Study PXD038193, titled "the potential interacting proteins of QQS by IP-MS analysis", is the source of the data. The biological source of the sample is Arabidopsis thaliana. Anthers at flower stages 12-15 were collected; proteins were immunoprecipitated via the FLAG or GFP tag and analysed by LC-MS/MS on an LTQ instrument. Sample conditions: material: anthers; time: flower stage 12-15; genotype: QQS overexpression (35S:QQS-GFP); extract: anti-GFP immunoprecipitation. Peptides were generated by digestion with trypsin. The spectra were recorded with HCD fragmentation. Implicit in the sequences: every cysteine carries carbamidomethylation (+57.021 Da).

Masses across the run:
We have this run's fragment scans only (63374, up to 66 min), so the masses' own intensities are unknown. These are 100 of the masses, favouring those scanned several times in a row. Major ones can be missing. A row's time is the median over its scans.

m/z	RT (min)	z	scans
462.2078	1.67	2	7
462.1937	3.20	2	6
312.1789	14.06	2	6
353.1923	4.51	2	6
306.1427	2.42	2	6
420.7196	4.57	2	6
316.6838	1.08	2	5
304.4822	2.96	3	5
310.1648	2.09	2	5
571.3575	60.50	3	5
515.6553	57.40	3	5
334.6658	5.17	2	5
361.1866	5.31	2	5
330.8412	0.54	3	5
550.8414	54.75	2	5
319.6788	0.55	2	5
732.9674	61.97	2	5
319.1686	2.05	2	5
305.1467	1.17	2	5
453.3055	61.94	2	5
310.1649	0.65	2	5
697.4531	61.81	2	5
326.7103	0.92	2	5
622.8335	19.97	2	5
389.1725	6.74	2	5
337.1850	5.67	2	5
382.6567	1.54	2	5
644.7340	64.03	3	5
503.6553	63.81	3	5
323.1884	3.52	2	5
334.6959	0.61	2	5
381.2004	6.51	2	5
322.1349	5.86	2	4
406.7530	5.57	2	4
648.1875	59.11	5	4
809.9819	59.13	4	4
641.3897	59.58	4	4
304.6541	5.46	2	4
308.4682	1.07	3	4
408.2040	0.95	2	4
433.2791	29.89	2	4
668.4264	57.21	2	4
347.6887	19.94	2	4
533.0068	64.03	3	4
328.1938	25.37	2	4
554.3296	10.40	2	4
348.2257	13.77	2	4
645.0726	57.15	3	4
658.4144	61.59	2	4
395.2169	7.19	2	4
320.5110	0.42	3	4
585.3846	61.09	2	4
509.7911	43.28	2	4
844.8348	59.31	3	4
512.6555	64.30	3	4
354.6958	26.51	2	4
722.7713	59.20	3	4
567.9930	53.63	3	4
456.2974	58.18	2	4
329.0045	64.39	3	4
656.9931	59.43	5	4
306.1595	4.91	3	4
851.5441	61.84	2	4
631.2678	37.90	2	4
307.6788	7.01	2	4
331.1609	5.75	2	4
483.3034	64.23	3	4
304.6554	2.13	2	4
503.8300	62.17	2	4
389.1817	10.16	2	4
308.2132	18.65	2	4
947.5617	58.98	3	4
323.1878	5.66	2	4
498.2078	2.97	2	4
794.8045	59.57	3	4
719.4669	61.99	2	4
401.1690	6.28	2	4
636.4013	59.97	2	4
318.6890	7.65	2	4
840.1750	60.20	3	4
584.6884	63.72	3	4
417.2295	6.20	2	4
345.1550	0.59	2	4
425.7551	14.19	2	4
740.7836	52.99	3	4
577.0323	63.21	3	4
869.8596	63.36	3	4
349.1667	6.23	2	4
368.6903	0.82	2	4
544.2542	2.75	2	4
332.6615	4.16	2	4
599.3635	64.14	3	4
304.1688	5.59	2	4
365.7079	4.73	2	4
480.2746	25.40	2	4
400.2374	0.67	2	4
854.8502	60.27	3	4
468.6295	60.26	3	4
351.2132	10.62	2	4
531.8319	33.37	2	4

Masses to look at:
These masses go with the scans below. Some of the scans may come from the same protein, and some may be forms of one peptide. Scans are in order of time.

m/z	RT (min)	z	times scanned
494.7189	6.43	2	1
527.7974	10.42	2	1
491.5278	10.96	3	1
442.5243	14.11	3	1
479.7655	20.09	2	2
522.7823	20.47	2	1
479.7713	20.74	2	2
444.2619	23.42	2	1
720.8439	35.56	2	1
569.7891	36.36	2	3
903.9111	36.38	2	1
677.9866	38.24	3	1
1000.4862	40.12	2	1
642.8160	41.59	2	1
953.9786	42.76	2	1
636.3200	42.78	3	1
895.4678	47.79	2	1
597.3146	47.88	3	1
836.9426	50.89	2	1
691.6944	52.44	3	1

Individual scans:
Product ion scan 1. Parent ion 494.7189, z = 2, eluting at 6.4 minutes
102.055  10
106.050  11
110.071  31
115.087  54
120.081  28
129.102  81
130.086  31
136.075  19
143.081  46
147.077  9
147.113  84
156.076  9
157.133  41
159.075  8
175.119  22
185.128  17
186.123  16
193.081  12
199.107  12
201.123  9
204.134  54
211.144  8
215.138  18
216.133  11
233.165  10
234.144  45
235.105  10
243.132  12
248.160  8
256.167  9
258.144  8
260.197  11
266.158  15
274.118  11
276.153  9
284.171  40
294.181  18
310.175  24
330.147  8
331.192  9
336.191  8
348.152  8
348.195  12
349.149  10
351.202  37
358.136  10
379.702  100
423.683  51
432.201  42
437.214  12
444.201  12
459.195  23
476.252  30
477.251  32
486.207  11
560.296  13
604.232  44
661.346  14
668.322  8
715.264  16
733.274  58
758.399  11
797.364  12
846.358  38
Annotation:
  102.06 Imm-E
  110.07 Imm-H
  115.09 a2
  129.10 y1-18
  130.09 y1-17
  143.08 b2
  147.11 y1
  256.17 b3
  284.17 y2
  358.14 y5-18^2
  423.68 y6^2
  444.20 y3
  486.21 p-17^2
  604.23 y4
  715.26 y5-18
  733.27 y5
  846.36 y6
Suggested sequence: AALECCHK, 0.99

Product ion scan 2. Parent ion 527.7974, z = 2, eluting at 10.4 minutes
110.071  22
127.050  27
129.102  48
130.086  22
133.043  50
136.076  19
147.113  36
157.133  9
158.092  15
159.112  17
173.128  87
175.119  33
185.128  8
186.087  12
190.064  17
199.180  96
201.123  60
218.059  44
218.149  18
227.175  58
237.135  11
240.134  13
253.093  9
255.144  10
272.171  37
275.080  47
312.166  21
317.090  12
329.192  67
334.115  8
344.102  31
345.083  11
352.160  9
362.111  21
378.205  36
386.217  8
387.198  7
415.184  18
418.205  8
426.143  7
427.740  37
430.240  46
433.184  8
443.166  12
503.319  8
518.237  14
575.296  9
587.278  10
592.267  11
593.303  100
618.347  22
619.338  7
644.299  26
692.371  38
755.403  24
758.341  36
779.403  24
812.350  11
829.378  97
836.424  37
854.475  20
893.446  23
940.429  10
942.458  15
Annotation:
  110.07 Imm-H
  129.10 y1-18
  130.09 y1-17
  147.11 y1
  173.13 a2
  201.12 b2
  218.15 y2
  352.16 internal VHD
  378.21 y7^2
  427.74 y8^2
  503.32 y5
  618.35 y6
  755.40 y7
  854.48 y8
Suggested sequence: TVVHDVSVAK, 0.99

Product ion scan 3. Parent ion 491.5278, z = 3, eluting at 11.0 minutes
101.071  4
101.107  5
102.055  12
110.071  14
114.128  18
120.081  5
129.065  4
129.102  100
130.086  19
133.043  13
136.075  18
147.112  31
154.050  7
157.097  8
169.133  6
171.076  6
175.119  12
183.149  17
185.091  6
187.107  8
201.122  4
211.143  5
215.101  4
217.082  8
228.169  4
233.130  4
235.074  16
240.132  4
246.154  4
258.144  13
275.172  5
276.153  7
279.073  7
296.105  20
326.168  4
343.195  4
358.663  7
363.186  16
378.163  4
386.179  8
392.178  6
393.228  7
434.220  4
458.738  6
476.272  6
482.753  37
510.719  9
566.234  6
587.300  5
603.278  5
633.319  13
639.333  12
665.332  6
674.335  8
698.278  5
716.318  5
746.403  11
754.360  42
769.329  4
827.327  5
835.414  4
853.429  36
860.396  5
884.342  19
Annotation:
  102.06 Imm-E
  110.07 Imm-H
  120.08 Imm-F
  133.04 a1
  136.08 Imm-Y
  175.12 y1
  246.15 y2
  296.11 a2
  393.23 y3
  510.72 y9^2
  566.23 y10-18^2
  587.30 y5
  674.34 y6
  860.40 y8
Suggested sequence: CYECGESGHFAR, 0.99
Looks chimeric with: KVDYLSEK (2+, m/z 491.27): y1 147.11, b2 228.17, y2 276.15, b3 343.20, y3 363.19, y4 476.27, y5 639.33, y6 754.36, b7 835.41, y7 853.43

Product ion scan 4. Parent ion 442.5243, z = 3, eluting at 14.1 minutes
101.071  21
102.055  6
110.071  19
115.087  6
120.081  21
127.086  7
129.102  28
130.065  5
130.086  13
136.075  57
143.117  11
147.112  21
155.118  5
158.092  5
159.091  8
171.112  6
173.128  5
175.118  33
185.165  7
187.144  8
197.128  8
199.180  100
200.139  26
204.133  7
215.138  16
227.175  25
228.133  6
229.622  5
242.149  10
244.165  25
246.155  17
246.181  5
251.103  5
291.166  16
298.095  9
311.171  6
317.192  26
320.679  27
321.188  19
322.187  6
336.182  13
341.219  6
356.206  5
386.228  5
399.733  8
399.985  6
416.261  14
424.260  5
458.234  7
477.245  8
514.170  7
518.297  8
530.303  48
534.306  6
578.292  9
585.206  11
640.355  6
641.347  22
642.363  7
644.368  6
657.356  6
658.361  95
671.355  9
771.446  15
Annotation:
  110.07 Imm-H
  129.10 y1-18
  130.09 y1-17
  136.08 Imm-Y
  147.11 y1
  159.09 Imm-W
  204.13 y2
  291.17 y3
  298.10 b2
  477.25 y4
  514.17 b4
  578.29 y5
  585.21 b5
Suggested sequence: CHTDAYTWSGK, 0.99

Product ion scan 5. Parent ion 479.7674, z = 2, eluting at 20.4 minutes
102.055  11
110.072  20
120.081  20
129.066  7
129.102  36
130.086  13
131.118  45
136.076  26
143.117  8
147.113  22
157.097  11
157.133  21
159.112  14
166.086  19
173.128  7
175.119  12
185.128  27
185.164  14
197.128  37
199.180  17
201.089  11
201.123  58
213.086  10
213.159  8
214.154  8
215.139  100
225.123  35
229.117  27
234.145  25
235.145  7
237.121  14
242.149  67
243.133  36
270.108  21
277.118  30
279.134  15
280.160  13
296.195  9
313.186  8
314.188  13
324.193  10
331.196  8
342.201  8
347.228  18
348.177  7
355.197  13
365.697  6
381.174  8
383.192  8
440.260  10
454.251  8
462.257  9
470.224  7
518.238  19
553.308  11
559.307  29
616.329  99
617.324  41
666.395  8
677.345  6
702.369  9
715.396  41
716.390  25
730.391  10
Annotation:
  102.06 a1
  129.10 y1-18
  130.09 y1-17
  147.11 y1
  215.14 a2
  225.12 b2-18
  234.15 y2
  243.13 b2
  270.11 internal GPD
  280.16 y5^2
  324.19 b3-18
  342.20 b3
  347.23 y3
  383.19 internal GPDL
  462.26 y4
  559.31 y5
  616.33 y6
  715.40 y7
Suggested sequence: ELVGPDLSK selected as M+1, 0.90

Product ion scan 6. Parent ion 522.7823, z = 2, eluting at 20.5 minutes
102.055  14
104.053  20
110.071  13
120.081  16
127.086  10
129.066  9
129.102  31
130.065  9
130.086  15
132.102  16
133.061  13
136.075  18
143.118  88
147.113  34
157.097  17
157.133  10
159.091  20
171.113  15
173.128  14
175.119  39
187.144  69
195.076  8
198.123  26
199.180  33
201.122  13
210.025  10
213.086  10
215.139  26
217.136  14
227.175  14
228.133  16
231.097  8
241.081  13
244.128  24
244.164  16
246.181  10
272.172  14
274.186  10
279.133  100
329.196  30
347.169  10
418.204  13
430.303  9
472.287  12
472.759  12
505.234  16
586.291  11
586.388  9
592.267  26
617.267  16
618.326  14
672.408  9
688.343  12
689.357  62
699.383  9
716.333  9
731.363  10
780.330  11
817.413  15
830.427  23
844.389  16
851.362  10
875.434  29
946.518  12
Annotation:
  102.06 a1
  129.10 y1-18
  130.09 y1-17
  147.11 y1
  231.10 a2
  241.08 b2-18
  246.18 y2
  430.30 y4
Suggested sequence: EEENLALVK, 0.90

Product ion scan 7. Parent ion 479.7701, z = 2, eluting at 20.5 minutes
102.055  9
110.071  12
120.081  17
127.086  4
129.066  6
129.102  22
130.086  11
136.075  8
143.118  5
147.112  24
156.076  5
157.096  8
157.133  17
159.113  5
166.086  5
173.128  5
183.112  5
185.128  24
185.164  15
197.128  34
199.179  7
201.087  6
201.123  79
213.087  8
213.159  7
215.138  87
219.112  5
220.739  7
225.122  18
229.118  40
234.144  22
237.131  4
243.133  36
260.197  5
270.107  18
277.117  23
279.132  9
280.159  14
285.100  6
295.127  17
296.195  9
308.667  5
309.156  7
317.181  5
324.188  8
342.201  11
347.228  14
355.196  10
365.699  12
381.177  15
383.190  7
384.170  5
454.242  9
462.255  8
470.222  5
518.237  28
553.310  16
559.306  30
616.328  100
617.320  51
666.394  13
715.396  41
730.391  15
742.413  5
Annotation:
  102.06 a1
  129.10 y1-18
  130.09 y1-17
  147.11 y1
  157.10 internal VG
  173.13 internal LS-28
  183.11 internal LS-18
  185.16 internal LV-28
  201.12 internal LS
  213.09 internal PD
  213.16 internal LV
  215.14 a2
  225.12 b2-18
  229.12 internal DL
  234.14 y2
  243.13 b2
  270.11 internal GPD
  280.16 y5^2
  308.67 y6^2
  324.19 b3-18
  342.20 b3
  347.23 y3
  383.19 internal GPDL
  462.26 y4
  559.31 y5
  616.33 y6
  715.40 y7
Suggested sequence: ELVGPDLSK selected as M+1, 0.90

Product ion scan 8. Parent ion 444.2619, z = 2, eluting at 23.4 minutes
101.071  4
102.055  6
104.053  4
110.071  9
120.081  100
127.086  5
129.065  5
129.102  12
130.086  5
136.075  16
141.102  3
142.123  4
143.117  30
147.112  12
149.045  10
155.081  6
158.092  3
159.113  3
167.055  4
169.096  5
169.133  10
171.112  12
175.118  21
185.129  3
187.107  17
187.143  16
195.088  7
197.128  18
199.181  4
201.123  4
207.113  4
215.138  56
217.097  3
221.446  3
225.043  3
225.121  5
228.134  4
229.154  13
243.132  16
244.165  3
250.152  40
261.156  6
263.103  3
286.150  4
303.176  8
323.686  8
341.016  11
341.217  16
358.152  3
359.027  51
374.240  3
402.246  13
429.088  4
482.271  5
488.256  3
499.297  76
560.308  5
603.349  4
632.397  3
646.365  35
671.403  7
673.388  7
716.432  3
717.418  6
Annotation:
  102.06 Imm-E
  129.10 y1-18
  130.09 y1-17
  147.11 y1
  187.14 a2
  197.13 b2-18
  215.14 b2
  261.16 y2
  374.24 y3
  560.31 y5
  673.39 y6
Suggested sequence: LTLGEINK, 0.99

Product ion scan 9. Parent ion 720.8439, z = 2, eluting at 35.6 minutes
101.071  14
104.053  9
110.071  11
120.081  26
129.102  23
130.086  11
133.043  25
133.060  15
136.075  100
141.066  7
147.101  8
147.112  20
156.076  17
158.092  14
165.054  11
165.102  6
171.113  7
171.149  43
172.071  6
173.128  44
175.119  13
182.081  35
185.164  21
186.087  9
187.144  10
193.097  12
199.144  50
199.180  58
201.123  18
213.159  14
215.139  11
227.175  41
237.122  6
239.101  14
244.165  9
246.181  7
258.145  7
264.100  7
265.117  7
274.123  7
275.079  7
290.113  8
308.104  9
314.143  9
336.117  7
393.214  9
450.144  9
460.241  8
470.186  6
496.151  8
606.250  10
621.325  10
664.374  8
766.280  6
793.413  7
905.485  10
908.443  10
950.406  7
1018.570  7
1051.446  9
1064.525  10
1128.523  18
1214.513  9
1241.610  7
Annotation:
  110.07 Imm-H
  133.04 Imm-C(cam)
  136.08 Imm-Y
  182.08 y1
  199.18 a2
  227.18 b2
  606.25 y5
  766.28 y6
  950.41 y8
  1051.45 y9
  1214.51 y10
Suggested sequence: ILYTALCHTDAY, 0.85

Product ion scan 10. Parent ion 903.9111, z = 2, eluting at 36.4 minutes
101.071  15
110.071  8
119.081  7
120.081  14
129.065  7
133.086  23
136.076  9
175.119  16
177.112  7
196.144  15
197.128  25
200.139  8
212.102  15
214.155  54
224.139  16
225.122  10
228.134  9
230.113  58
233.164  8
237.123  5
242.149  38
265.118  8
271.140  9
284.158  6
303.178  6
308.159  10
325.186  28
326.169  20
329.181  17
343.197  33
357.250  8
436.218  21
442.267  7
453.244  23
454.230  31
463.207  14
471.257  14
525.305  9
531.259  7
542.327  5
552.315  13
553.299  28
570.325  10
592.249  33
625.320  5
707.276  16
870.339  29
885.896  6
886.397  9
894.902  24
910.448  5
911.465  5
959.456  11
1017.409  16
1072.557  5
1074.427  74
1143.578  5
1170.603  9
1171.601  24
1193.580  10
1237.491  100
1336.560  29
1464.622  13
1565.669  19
Annotation:
  101.07 a1
  120.08 Imm-F
  136.08 Imm-Y
  175.12 y1
  200.14 internal QV-28
  212.10 internal TQ-18
  214.16 a2
  224.14 b2-18
  225.12 b2-17
  228.13 internal QV
  230.11 internal TQ
  242.15 b2
  303.18 y2
  325.19 b3-18
  326.17 b3-17
  329.18 internal TQV
  343.20 b3
  442.27 internal LTQV
  453.24 b4-18
  454.23 b4-17
  463.21 y3
  471.26 b4
  542.33 a5
  552.32 b5-18
  553.30 b5-17
  570.33 b5
  592.25 y4
  707.28 y5
  870.34 y6
  894.90 p-18^2
  1017.41 y7
  1074.43 y8
  1237.49 y9
  1336.56 y10
  1464.62 y11
  1565.67 y12
Suggested sequence: QLTQVYGFYDECQR, 0.99

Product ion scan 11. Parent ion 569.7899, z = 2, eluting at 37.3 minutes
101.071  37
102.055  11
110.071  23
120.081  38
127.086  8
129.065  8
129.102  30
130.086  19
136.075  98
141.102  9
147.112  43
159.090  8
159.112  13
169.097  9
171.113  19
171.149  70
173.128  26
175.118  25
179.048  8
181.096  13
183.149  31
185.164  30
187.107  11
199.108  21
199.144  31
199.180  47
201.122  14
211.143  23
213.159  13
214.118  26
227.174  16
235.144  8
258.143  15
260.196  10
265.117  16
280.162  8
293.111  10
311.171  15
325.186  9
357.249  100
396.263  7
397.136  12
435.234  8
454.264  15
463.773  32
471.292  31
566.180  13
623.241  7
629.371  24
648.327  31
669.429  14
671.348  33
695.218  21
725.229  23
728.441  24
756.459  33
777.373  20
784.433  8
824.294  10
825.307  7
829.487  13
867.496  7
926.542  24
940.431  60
Annotation:
  102.06 Imm-E
  136.08 Imm-Y
  159.09 Imm-W
  171.15 a2
  175.12 y1
  199.14 b2
  648.33 y5
  777.37 y6
  940.43 y7
Suggested sequence: VVYEGWMVR, 0.98

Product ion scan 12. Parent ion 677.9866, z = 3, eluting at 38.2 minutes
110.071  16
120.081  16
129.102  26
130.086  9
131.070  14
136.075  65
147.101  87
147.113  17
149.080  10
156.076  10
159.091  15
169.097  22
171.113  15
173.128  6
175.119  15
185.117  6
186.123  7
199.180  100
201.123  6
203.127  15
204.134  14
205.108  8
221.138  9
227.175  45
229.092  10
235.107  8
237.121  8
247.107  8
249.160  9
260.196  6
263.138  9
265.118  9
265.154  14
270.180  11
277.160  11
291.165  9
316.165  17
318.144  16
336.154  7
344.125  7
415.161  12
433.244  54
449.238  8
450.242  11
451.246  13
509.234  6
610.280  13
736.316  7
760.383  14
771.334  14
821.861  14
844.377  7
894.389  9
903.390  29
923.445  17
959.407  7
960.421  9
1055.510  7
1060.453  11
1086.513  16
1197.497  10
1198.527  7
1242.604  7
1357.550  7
Relative to scan 9, this peptide measures about 591.26 Da heavier. The peaks in common include scan 9's b2. Shifted by that mass: that scan's y5 to 1197.50 (y10 here), y6 to 1357.55 (y11 here).
Annotation:
  110.07 Imm-H
  129.10 y1-18
  130.09 y1-17
  136.08 Imm-Y
  147.11 y1
  159.09 Imm-W
  186.12 y2-18
  199.18 a2
  204.13 y2
  227.18 b2
  235.11 internal AY
  237.12 internal YT-28
  247.11 internal YT-18
  265.12 internal YT
  291.17 y3
  318.14 internal YTA-18
  336.15 internal YTA
  449.24 internal LYTA
  509.23 y4
  610.28 y5
  771.33 y13^2
  821.86 y14^2
  844.38 y7
  894.39 y15-18^2
  903.39 y15^2
  959.41 y8
  1060.45 y9
  1197.50 y10
  1357.55 y11
Suggested sequence: ILYTALCHTDAYTW[Dioxidation]SGK, 0.90

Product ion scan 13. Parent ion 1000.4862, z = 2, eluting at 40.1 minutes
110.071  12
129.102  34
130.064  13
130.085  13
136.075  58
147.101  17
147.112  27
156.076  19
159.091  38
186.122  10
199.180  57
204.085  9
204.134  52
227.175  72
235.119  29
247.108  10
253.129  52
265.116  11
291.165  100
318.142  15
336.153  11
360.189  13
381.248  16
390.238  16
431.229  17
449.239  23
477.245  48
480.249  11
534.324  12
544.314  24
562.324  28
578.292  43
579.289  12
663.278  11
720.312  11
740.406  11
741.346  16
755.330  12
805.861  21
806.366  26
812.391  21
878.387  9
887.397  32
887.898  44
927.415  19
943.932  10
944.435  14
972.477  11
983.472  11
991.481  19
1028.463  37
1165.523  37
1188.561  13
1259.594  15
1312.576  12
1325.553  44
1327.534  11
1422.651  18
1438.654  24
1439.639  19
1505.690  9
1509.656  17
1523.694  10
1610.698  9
Relative to scan 12, the neutral mass is about 31.98 Da lighter. The peaks in common include that scan's b2, y1, y2 and y3. Moved by the same mass: that scan's y4 to 477.25, y5 to 578.29, y7 to 812.39, y8 to 927.42, y9 to 1028.46.
Annotation:
  110.07 Imm-H
  129.10 y1-18
  130.09 y1-17
  136.08 Imm-Y
  147.11 y1
  159.09 Imm-W
  186.12 y2-18
  199.18 a2
  204.13 y2
  227.18 b2
  247.11 internal YT-18
  265.12 internal YT
  291.17 y3
  318.14 internal YTA-18
  336.15 internal YTA
  390.24 b3
  449.24 internal LYTA
  477.25 y4
  534.32 a5
  544.31 b5-18
  562.32 b5
  578.29 y5
  663.28 y11^2
  741.35 y6
  755.33 y13^2
  805.86 y14^2
  806.37 y14^2 isotope
  812.39 y7
  878.39 y15-18^2
  887.40 y15^2
  887.90 y15^2 isotope
  927.42 y8
  943.93 y16^2
  944.44 y16^2 isotope
  972.48 b8
  991.48 p-18^2
  1028.46 y9
  1165.52 y10
  1188.56 b10
  1259.59 b11
  1325.55 y11
  1422.65 b12
  1438.65 y12
  1505.69 b13-18
  1509.66 y13
  1523.69 b13
  1610.70 y14
Suggested sequence: ILYTALCHTDAYTWSGK, 0.99

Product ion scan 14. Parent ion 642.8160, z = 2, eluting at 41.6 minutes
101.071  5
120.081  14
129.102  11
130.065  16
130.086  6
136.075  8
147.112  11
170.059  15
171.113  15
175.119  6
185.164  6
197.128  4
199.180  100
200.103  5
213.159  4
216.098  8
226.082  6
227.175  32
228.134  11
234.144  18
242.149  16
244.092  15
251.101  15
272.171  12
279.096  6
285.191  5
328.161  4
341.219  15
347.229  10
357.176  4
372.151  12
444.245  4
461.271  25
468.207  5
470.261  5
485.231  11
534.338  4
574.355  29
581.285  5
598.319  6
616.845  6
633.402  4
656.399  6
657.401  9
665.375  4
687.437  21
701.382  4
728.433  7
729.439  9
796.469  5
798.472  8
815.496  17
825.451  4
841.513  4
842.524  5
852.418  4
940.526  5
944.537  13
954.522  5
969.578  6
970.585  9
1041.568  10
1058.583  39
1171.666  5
Annotation:
  120.08 Imm-F
  136.08 Imm-Y
  175.12 y1
  534.34 y4
  633.40 y5
  796.47 y6
  940.53 y8
Suggested sequence: NDDGSYVVLFR, 0.90
Looks chimeric with: LLNEQILNLSK (2+, m/z 642.88): y1 147.11, b2 227.18, y2 234.14, b3 341.22, y3 347.23, y4 461.27, b4 470.26, y5 574.36, b5 598.32, y6 687.44, y7 815.50, y8 944.54, y9 1058.58, y10 1171.67

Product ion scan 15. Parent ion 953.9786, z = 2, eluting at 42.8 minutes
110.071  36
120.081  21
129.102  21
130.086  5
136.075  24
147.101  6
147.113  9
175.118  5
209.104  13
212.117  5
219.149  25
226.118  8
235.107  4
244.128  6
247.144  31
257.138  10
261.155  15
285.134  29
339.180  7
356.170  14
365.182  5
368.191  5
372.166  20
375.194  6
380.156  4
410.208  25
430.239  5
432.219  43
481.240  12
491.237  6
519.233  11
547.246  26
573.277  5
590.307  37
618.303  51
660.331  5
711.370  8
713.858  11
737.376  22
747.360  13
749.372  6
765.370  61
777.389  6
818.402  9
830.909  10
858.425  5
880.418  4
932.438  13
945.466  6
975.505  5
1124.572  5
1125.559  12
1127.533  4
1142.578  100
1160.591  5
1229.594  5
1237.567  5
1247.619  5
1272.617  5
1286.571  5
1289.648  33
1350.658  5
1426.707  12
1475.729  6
Annotation:
  110.07 Imm-H
  120.08 Imm-F
  129.10 y1-18
  130.09 y1-17
  136.08 Imm-Y
  147.11 y1
  209.10 internal AH
  219.15 a2
  235.11 internal YA
  244.13 y2-17
  247.14 b2
  257.14 internal HF-28
  261.16 y2
  285.13 internal HF
  356.17 internal AHF
  372.17 internal YAH
  375.19 y3
  410.21 b3
  432.22 y4
  481.24 b4
  519.23 internal YAHF
  547.25 y5
  590.31 a5
  618.30 b5
  660.33 y6
  713.86 y13^2
  737.38 a6
  747.36 y7
  749.37 y14^2
  765.37 b6
  818.40 y8
  830.91 y15^2
  932.44 y9
  945.47 p-17^2
  975.51 b8
  1124.57 y11-18
  1125.56 y11-17
  1142.58 y11
  1160.59 b10
  1229.59 b11-18
  1247.62 b11
  1272.62 y12-17
  1289.65 y12
  1426.71 y13
  1475.73 b13
Suggested sequence: FVYAHFPINASIDGNNK, 0.99

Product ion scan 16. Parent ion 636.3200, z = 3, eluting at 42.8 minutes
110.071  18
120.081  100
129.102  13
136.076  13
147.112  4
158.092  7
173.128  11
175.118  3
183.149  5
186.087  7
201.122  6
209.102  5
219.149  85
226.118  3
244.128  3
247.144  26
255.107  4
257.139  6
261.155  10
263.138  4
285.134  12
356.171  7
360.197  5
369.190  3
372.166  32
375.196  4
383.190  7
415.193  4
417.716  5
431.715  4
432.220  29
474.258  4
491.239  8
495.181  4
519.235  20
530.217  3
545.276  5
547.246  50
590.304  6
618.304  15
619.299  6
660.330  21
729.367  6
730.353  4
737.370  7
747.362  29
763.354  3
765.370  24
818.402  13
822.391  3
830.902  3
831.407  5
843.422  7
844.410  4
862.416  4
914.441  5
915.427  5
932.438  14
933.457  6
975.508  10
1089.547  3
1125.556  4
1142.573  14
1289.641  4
The same neutral mass as scan 15, at another charge and at about the same time. Shared peaks include scan 15's y5, y6, y7, y8, y9, y11, y12 and y15^2.
Annotation:
  110.07 Imm-H
  120.08 Imm-F
  129.10 y1-18
  136.08 Imm-Y
  147.11 y1
  158.09 internal NA-28
  173.13 internal SI-28
  186.09 internal NA
  201.12 internal SI
  209.10 internal AH
  219.15 a2
  244.13 y2-17
  247.14 b2
  257.14 internal HF-28
  261.16 y2
  263.14 internal VY
  285.13 internal HF
  356.17 internal AHF
  372.17 internal YAH
  375.20 y3
  383.19 b6^2
  415.19 y4-17
  431.72 b7^2
  432.22 y4
  519.24 internal YAHF
  530.22 y5-17
  545.28 b9^2
  547.25 y5
  590.30 a5
  618.30 b5
  660.33 y6
  729.37 b13-18^2
  747.36 y7
  765.37 b6
  818.40 y8
  822.39 y15-17^2
  830.90 y15^2
  831.41 y15^2 isotope
  844.41 b7-18
  862.42 b7
  914.44 y9-18
  915.43 y9-17
  932.44 y9
  975.51 b8
  1089.55 b9
  1125.56 y11-17
  1142.57 y11
  1289.64 y12
Suggested sequence: FVYAHFPINASIDGNNK, 0.99

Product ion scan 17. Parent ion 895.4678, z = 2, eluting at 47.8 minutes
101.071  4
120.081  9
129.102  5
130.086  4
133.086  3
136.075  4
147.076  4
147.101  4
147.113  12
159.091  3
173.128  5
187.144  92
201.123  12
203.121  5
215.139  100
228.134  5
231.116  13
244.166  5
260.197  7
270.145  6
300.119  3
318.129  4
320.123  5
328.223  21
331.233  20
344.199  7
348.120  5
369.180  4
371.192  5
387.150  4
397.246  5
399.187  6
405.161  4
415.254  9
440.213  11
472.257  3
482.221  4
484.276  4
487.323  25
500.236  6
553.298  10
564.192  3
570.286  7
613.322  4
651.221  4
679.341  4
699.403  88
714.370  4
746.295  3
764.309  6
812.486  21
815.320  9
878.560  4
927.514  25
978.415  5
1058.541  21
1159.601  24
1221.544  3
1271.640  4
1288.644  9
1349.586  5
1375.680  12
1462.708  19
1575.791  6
Annotation:
  129.10 y1-18
  130.09 y1-17
  147.11 y1
  173.13 internal LS-28
  187.14 a2
  201.12 internal LS
  215.14 b2
  228.13 internal GVA
  260.20 y2
  300.12 internal SET-18
  318.13 internal SET
  328.22 b3
  331.23 y3
  348.12 internal TMD
  397.25 b4-18
  405.16 internal SSET
  415.25 b4
  440.21 internal PDGVA
  484.28 b5-18
  487.32 y5
  553.30 internal PDGVAI
  613.32 b6-18
  679.34 y13-18^2
  699.40 y7
  714.37 b7-18
  812.49 y8
  927.51 y9
  1159.60 y11
  1288.64 y12
  1375.68 y13
  1462.71 y14
  1575.79 y15
Suggested sequence: TILSSETMDIPDGVAIK, 0.99

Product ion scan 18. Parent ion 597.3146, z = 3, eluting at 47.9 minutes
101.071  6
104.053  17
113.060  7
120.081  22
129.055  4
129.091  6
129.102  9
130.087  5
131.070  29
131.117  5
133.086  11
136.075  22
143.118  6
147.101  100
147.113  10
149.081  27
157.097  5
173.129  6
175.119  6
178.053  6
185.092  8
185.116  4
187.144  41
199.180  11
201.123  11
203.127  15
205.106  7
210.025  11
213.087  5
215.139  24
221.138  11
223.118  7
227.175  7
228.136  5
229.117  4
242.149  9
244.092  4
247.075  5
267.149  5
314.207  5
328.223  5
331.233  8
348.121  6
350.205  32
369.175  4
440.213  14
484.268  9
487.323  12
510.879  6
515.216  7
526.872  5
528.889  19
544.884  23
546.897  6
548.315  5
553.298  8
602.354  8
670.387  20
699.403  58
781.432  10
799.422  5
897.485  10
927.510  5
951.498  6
The same neutral mass as scan 17, in a different charge state and at about the same time. Recurring here: that scan's b2, b3, y1, y3, y5, y7 and y9.
Annotation:
  104.05 Imm-M
  129.10 y1-18
  130.09 y1-17
  147.11 y1
  187.14 a2
  215.14 b2
  228.14 internal GVA
  314.21 y3-17
  328.22 b3
  331.23 y3
  348.12 internal TMD
  350.21 y7^2
  369.18 internal PDGV
  440.21 internal PDGVA
  487.32 y5
  553.30 internal PDGVAI
  602.35 y6
  699.40 y7
  927.51 y9
Suggested sequence: TILSSETMDIPDGVAIK, 0.99

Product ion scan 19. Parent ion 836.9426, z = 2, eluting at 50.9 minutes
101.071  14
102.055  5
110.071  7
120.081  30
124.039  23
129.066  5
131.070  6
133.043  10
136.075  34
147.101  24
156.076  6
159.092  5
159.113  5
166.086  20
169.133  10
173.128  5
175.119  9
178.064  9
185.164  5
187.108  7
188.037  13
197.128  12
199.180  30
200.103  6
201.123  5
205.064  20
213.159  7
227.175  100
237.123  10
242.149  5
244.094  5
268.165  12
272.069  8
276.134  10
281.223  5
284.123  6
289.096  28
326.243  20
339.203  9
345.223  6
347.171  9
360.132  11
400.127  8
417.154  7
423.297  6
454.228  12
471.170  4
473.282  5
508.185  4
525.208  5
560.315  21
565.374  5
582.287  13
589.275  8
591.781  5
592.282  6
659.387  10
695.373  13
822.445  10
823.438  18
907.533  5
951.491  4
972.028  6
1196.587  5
Annotation:
  101.07 Imm-Q
  120.08 Imm-F
  133.04 Imm-C(cam)
  166.09 y1
  199.18 a2
  227.18 b2
  237.12 y2
  242.15 internal VAA
  268.17 internal PVA
  326.24 b3
  339.20 internal PVAA
  347.17 y3-18
  360.13 internal CQA
  417.15 internal QCQ
  423.30 b4
  454.23 internal PVAAD
  508.19 y4-17
  525.21 y4
  582.29 internal PVAADQ
Suggested sequence: ILVPVAADQIQCQAF, 0.99

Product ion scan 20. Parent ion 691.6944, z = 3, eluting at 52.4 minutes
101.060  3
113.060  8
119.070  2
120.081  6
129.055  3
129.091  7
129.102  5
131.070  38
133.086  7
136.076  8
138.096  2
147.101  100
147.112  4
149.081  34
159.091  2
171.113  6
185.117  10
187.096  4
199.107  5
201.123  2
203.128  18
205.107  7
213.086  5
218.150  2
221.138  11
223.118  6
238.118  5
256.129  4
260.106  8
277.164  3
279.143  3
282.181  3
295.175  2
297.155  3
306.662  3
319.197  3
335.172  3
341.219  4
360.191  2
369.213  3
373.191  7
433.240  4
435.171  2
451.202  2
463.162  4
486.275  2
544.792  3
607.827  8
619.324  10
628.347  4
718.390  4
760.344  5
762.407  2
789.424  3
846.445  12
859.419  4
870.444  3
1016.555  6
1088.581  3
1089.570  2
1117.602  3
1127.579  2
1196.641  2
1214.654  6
Annotation:
  129.10 y1-18
  147.11 y1
  159.09 Imm-W
  201.12 y2-17
  218.15 y2
  238.12 internal PTG-18
  256.13 internal PTG
  260.11 b2
  319.20 y3
  341.22 internal LGAV
  369.21 internal PTGL
  373.19 b3
  433.24 y4
  486.28 b4
  607.83 y12^2
  619.32 y5
  718.39 y6
  760.34 b7
  789.42 y7
  846.45 y8
  859.42 b8
  1016.56 y10
  1117.60 y11
  1196.64 y12-18
  1214.65 y12
Suggested sequence: VCLLGCGVPTGLGAVWNTAK, 0.99

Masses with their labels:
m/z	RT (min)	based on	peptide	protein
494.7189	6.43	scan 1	AALECCHK	ADH2
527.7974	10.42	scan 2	TVVHDVSVAK	ADH2
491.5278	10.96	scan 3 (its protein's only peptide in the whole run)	CYECGESGHFAR	RSZ22A (rests on one peptide)
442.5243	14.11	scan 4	CHTDAYTWSGK	ADH2
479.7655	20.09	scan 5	ELVGPDLSK selected as M+1	UGE1
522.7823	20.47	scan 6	EEENLALVK	SLH domain-containing protein (A0A654G3J9)
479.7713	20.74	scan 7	ELVGPDLSK selected as M+1	UGE1
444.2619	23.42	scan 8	LTLGEINK	ADH2
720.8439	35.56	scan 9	ILYTALCHTDAY	ADH2
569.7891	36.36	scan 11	VVYEGWMVR	EDR2L (or a close relative)
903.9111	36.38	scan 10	QLTQVYGFYDECQR	FYPP1 (or a close relative)
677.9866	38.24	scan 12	ILYTALCHTDAYTW[Dioxidation]SGK	ADH2
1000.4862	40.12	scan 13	ILYTALCHTDAYTWSGK	ADH2
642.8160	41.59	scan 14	NDDGSYVVLFR	EDR2L (or a close relative)
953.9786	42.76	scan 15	FVYAHFPINASIDGNNK	RPL9D
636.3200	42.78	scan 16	FVYAHFPINASIDGNNK	RPL9D
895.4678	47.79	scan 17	TILSSETMDIPDGVAIK	RPL9D
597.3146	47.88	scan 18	TILSSETMDIPDGVAIK	RPL9D
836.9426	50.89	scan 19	ILVPVAADQIQCQAF	SLH domain-containing protein (A0A654G3J9)
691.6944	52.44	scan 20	VCLLGCGVPTGLGAVWNTAK	ADH2

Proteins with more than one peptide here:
- Scans 1, 2, 4, 8, 9, 12, 13 and 20: 7 peptides of Alcohol dehydrogenase class-3 (ADH2, Q96533). These scans cover residues 41-57, 153-162, 172-191, 280-287 and 353-360 of its 379 residues.
- Scans 6 and 19: 2 peptides of SLH domain-containing protein (AN1_LOCUS23128, A0A654G3J9). These scans cover residues 427-441 and 704-712 of its 946 residues.
- Scans 11 and 14: 2 peptides of Protein ENHANCED DISEASE RESISTANCE 2-like (EDR2L, Q8VZF6). These scans cover residues 4-12 and 303-313 of its 719 residues. Each could also come from a close relative.
- Scans 15, 16, 17 and 18: 2 peptides of Large ribosomal subunit protein uL6x (RPL9D, Q9SZX9). These scans cover residues 3-19 and 97-113 of its 194 residues.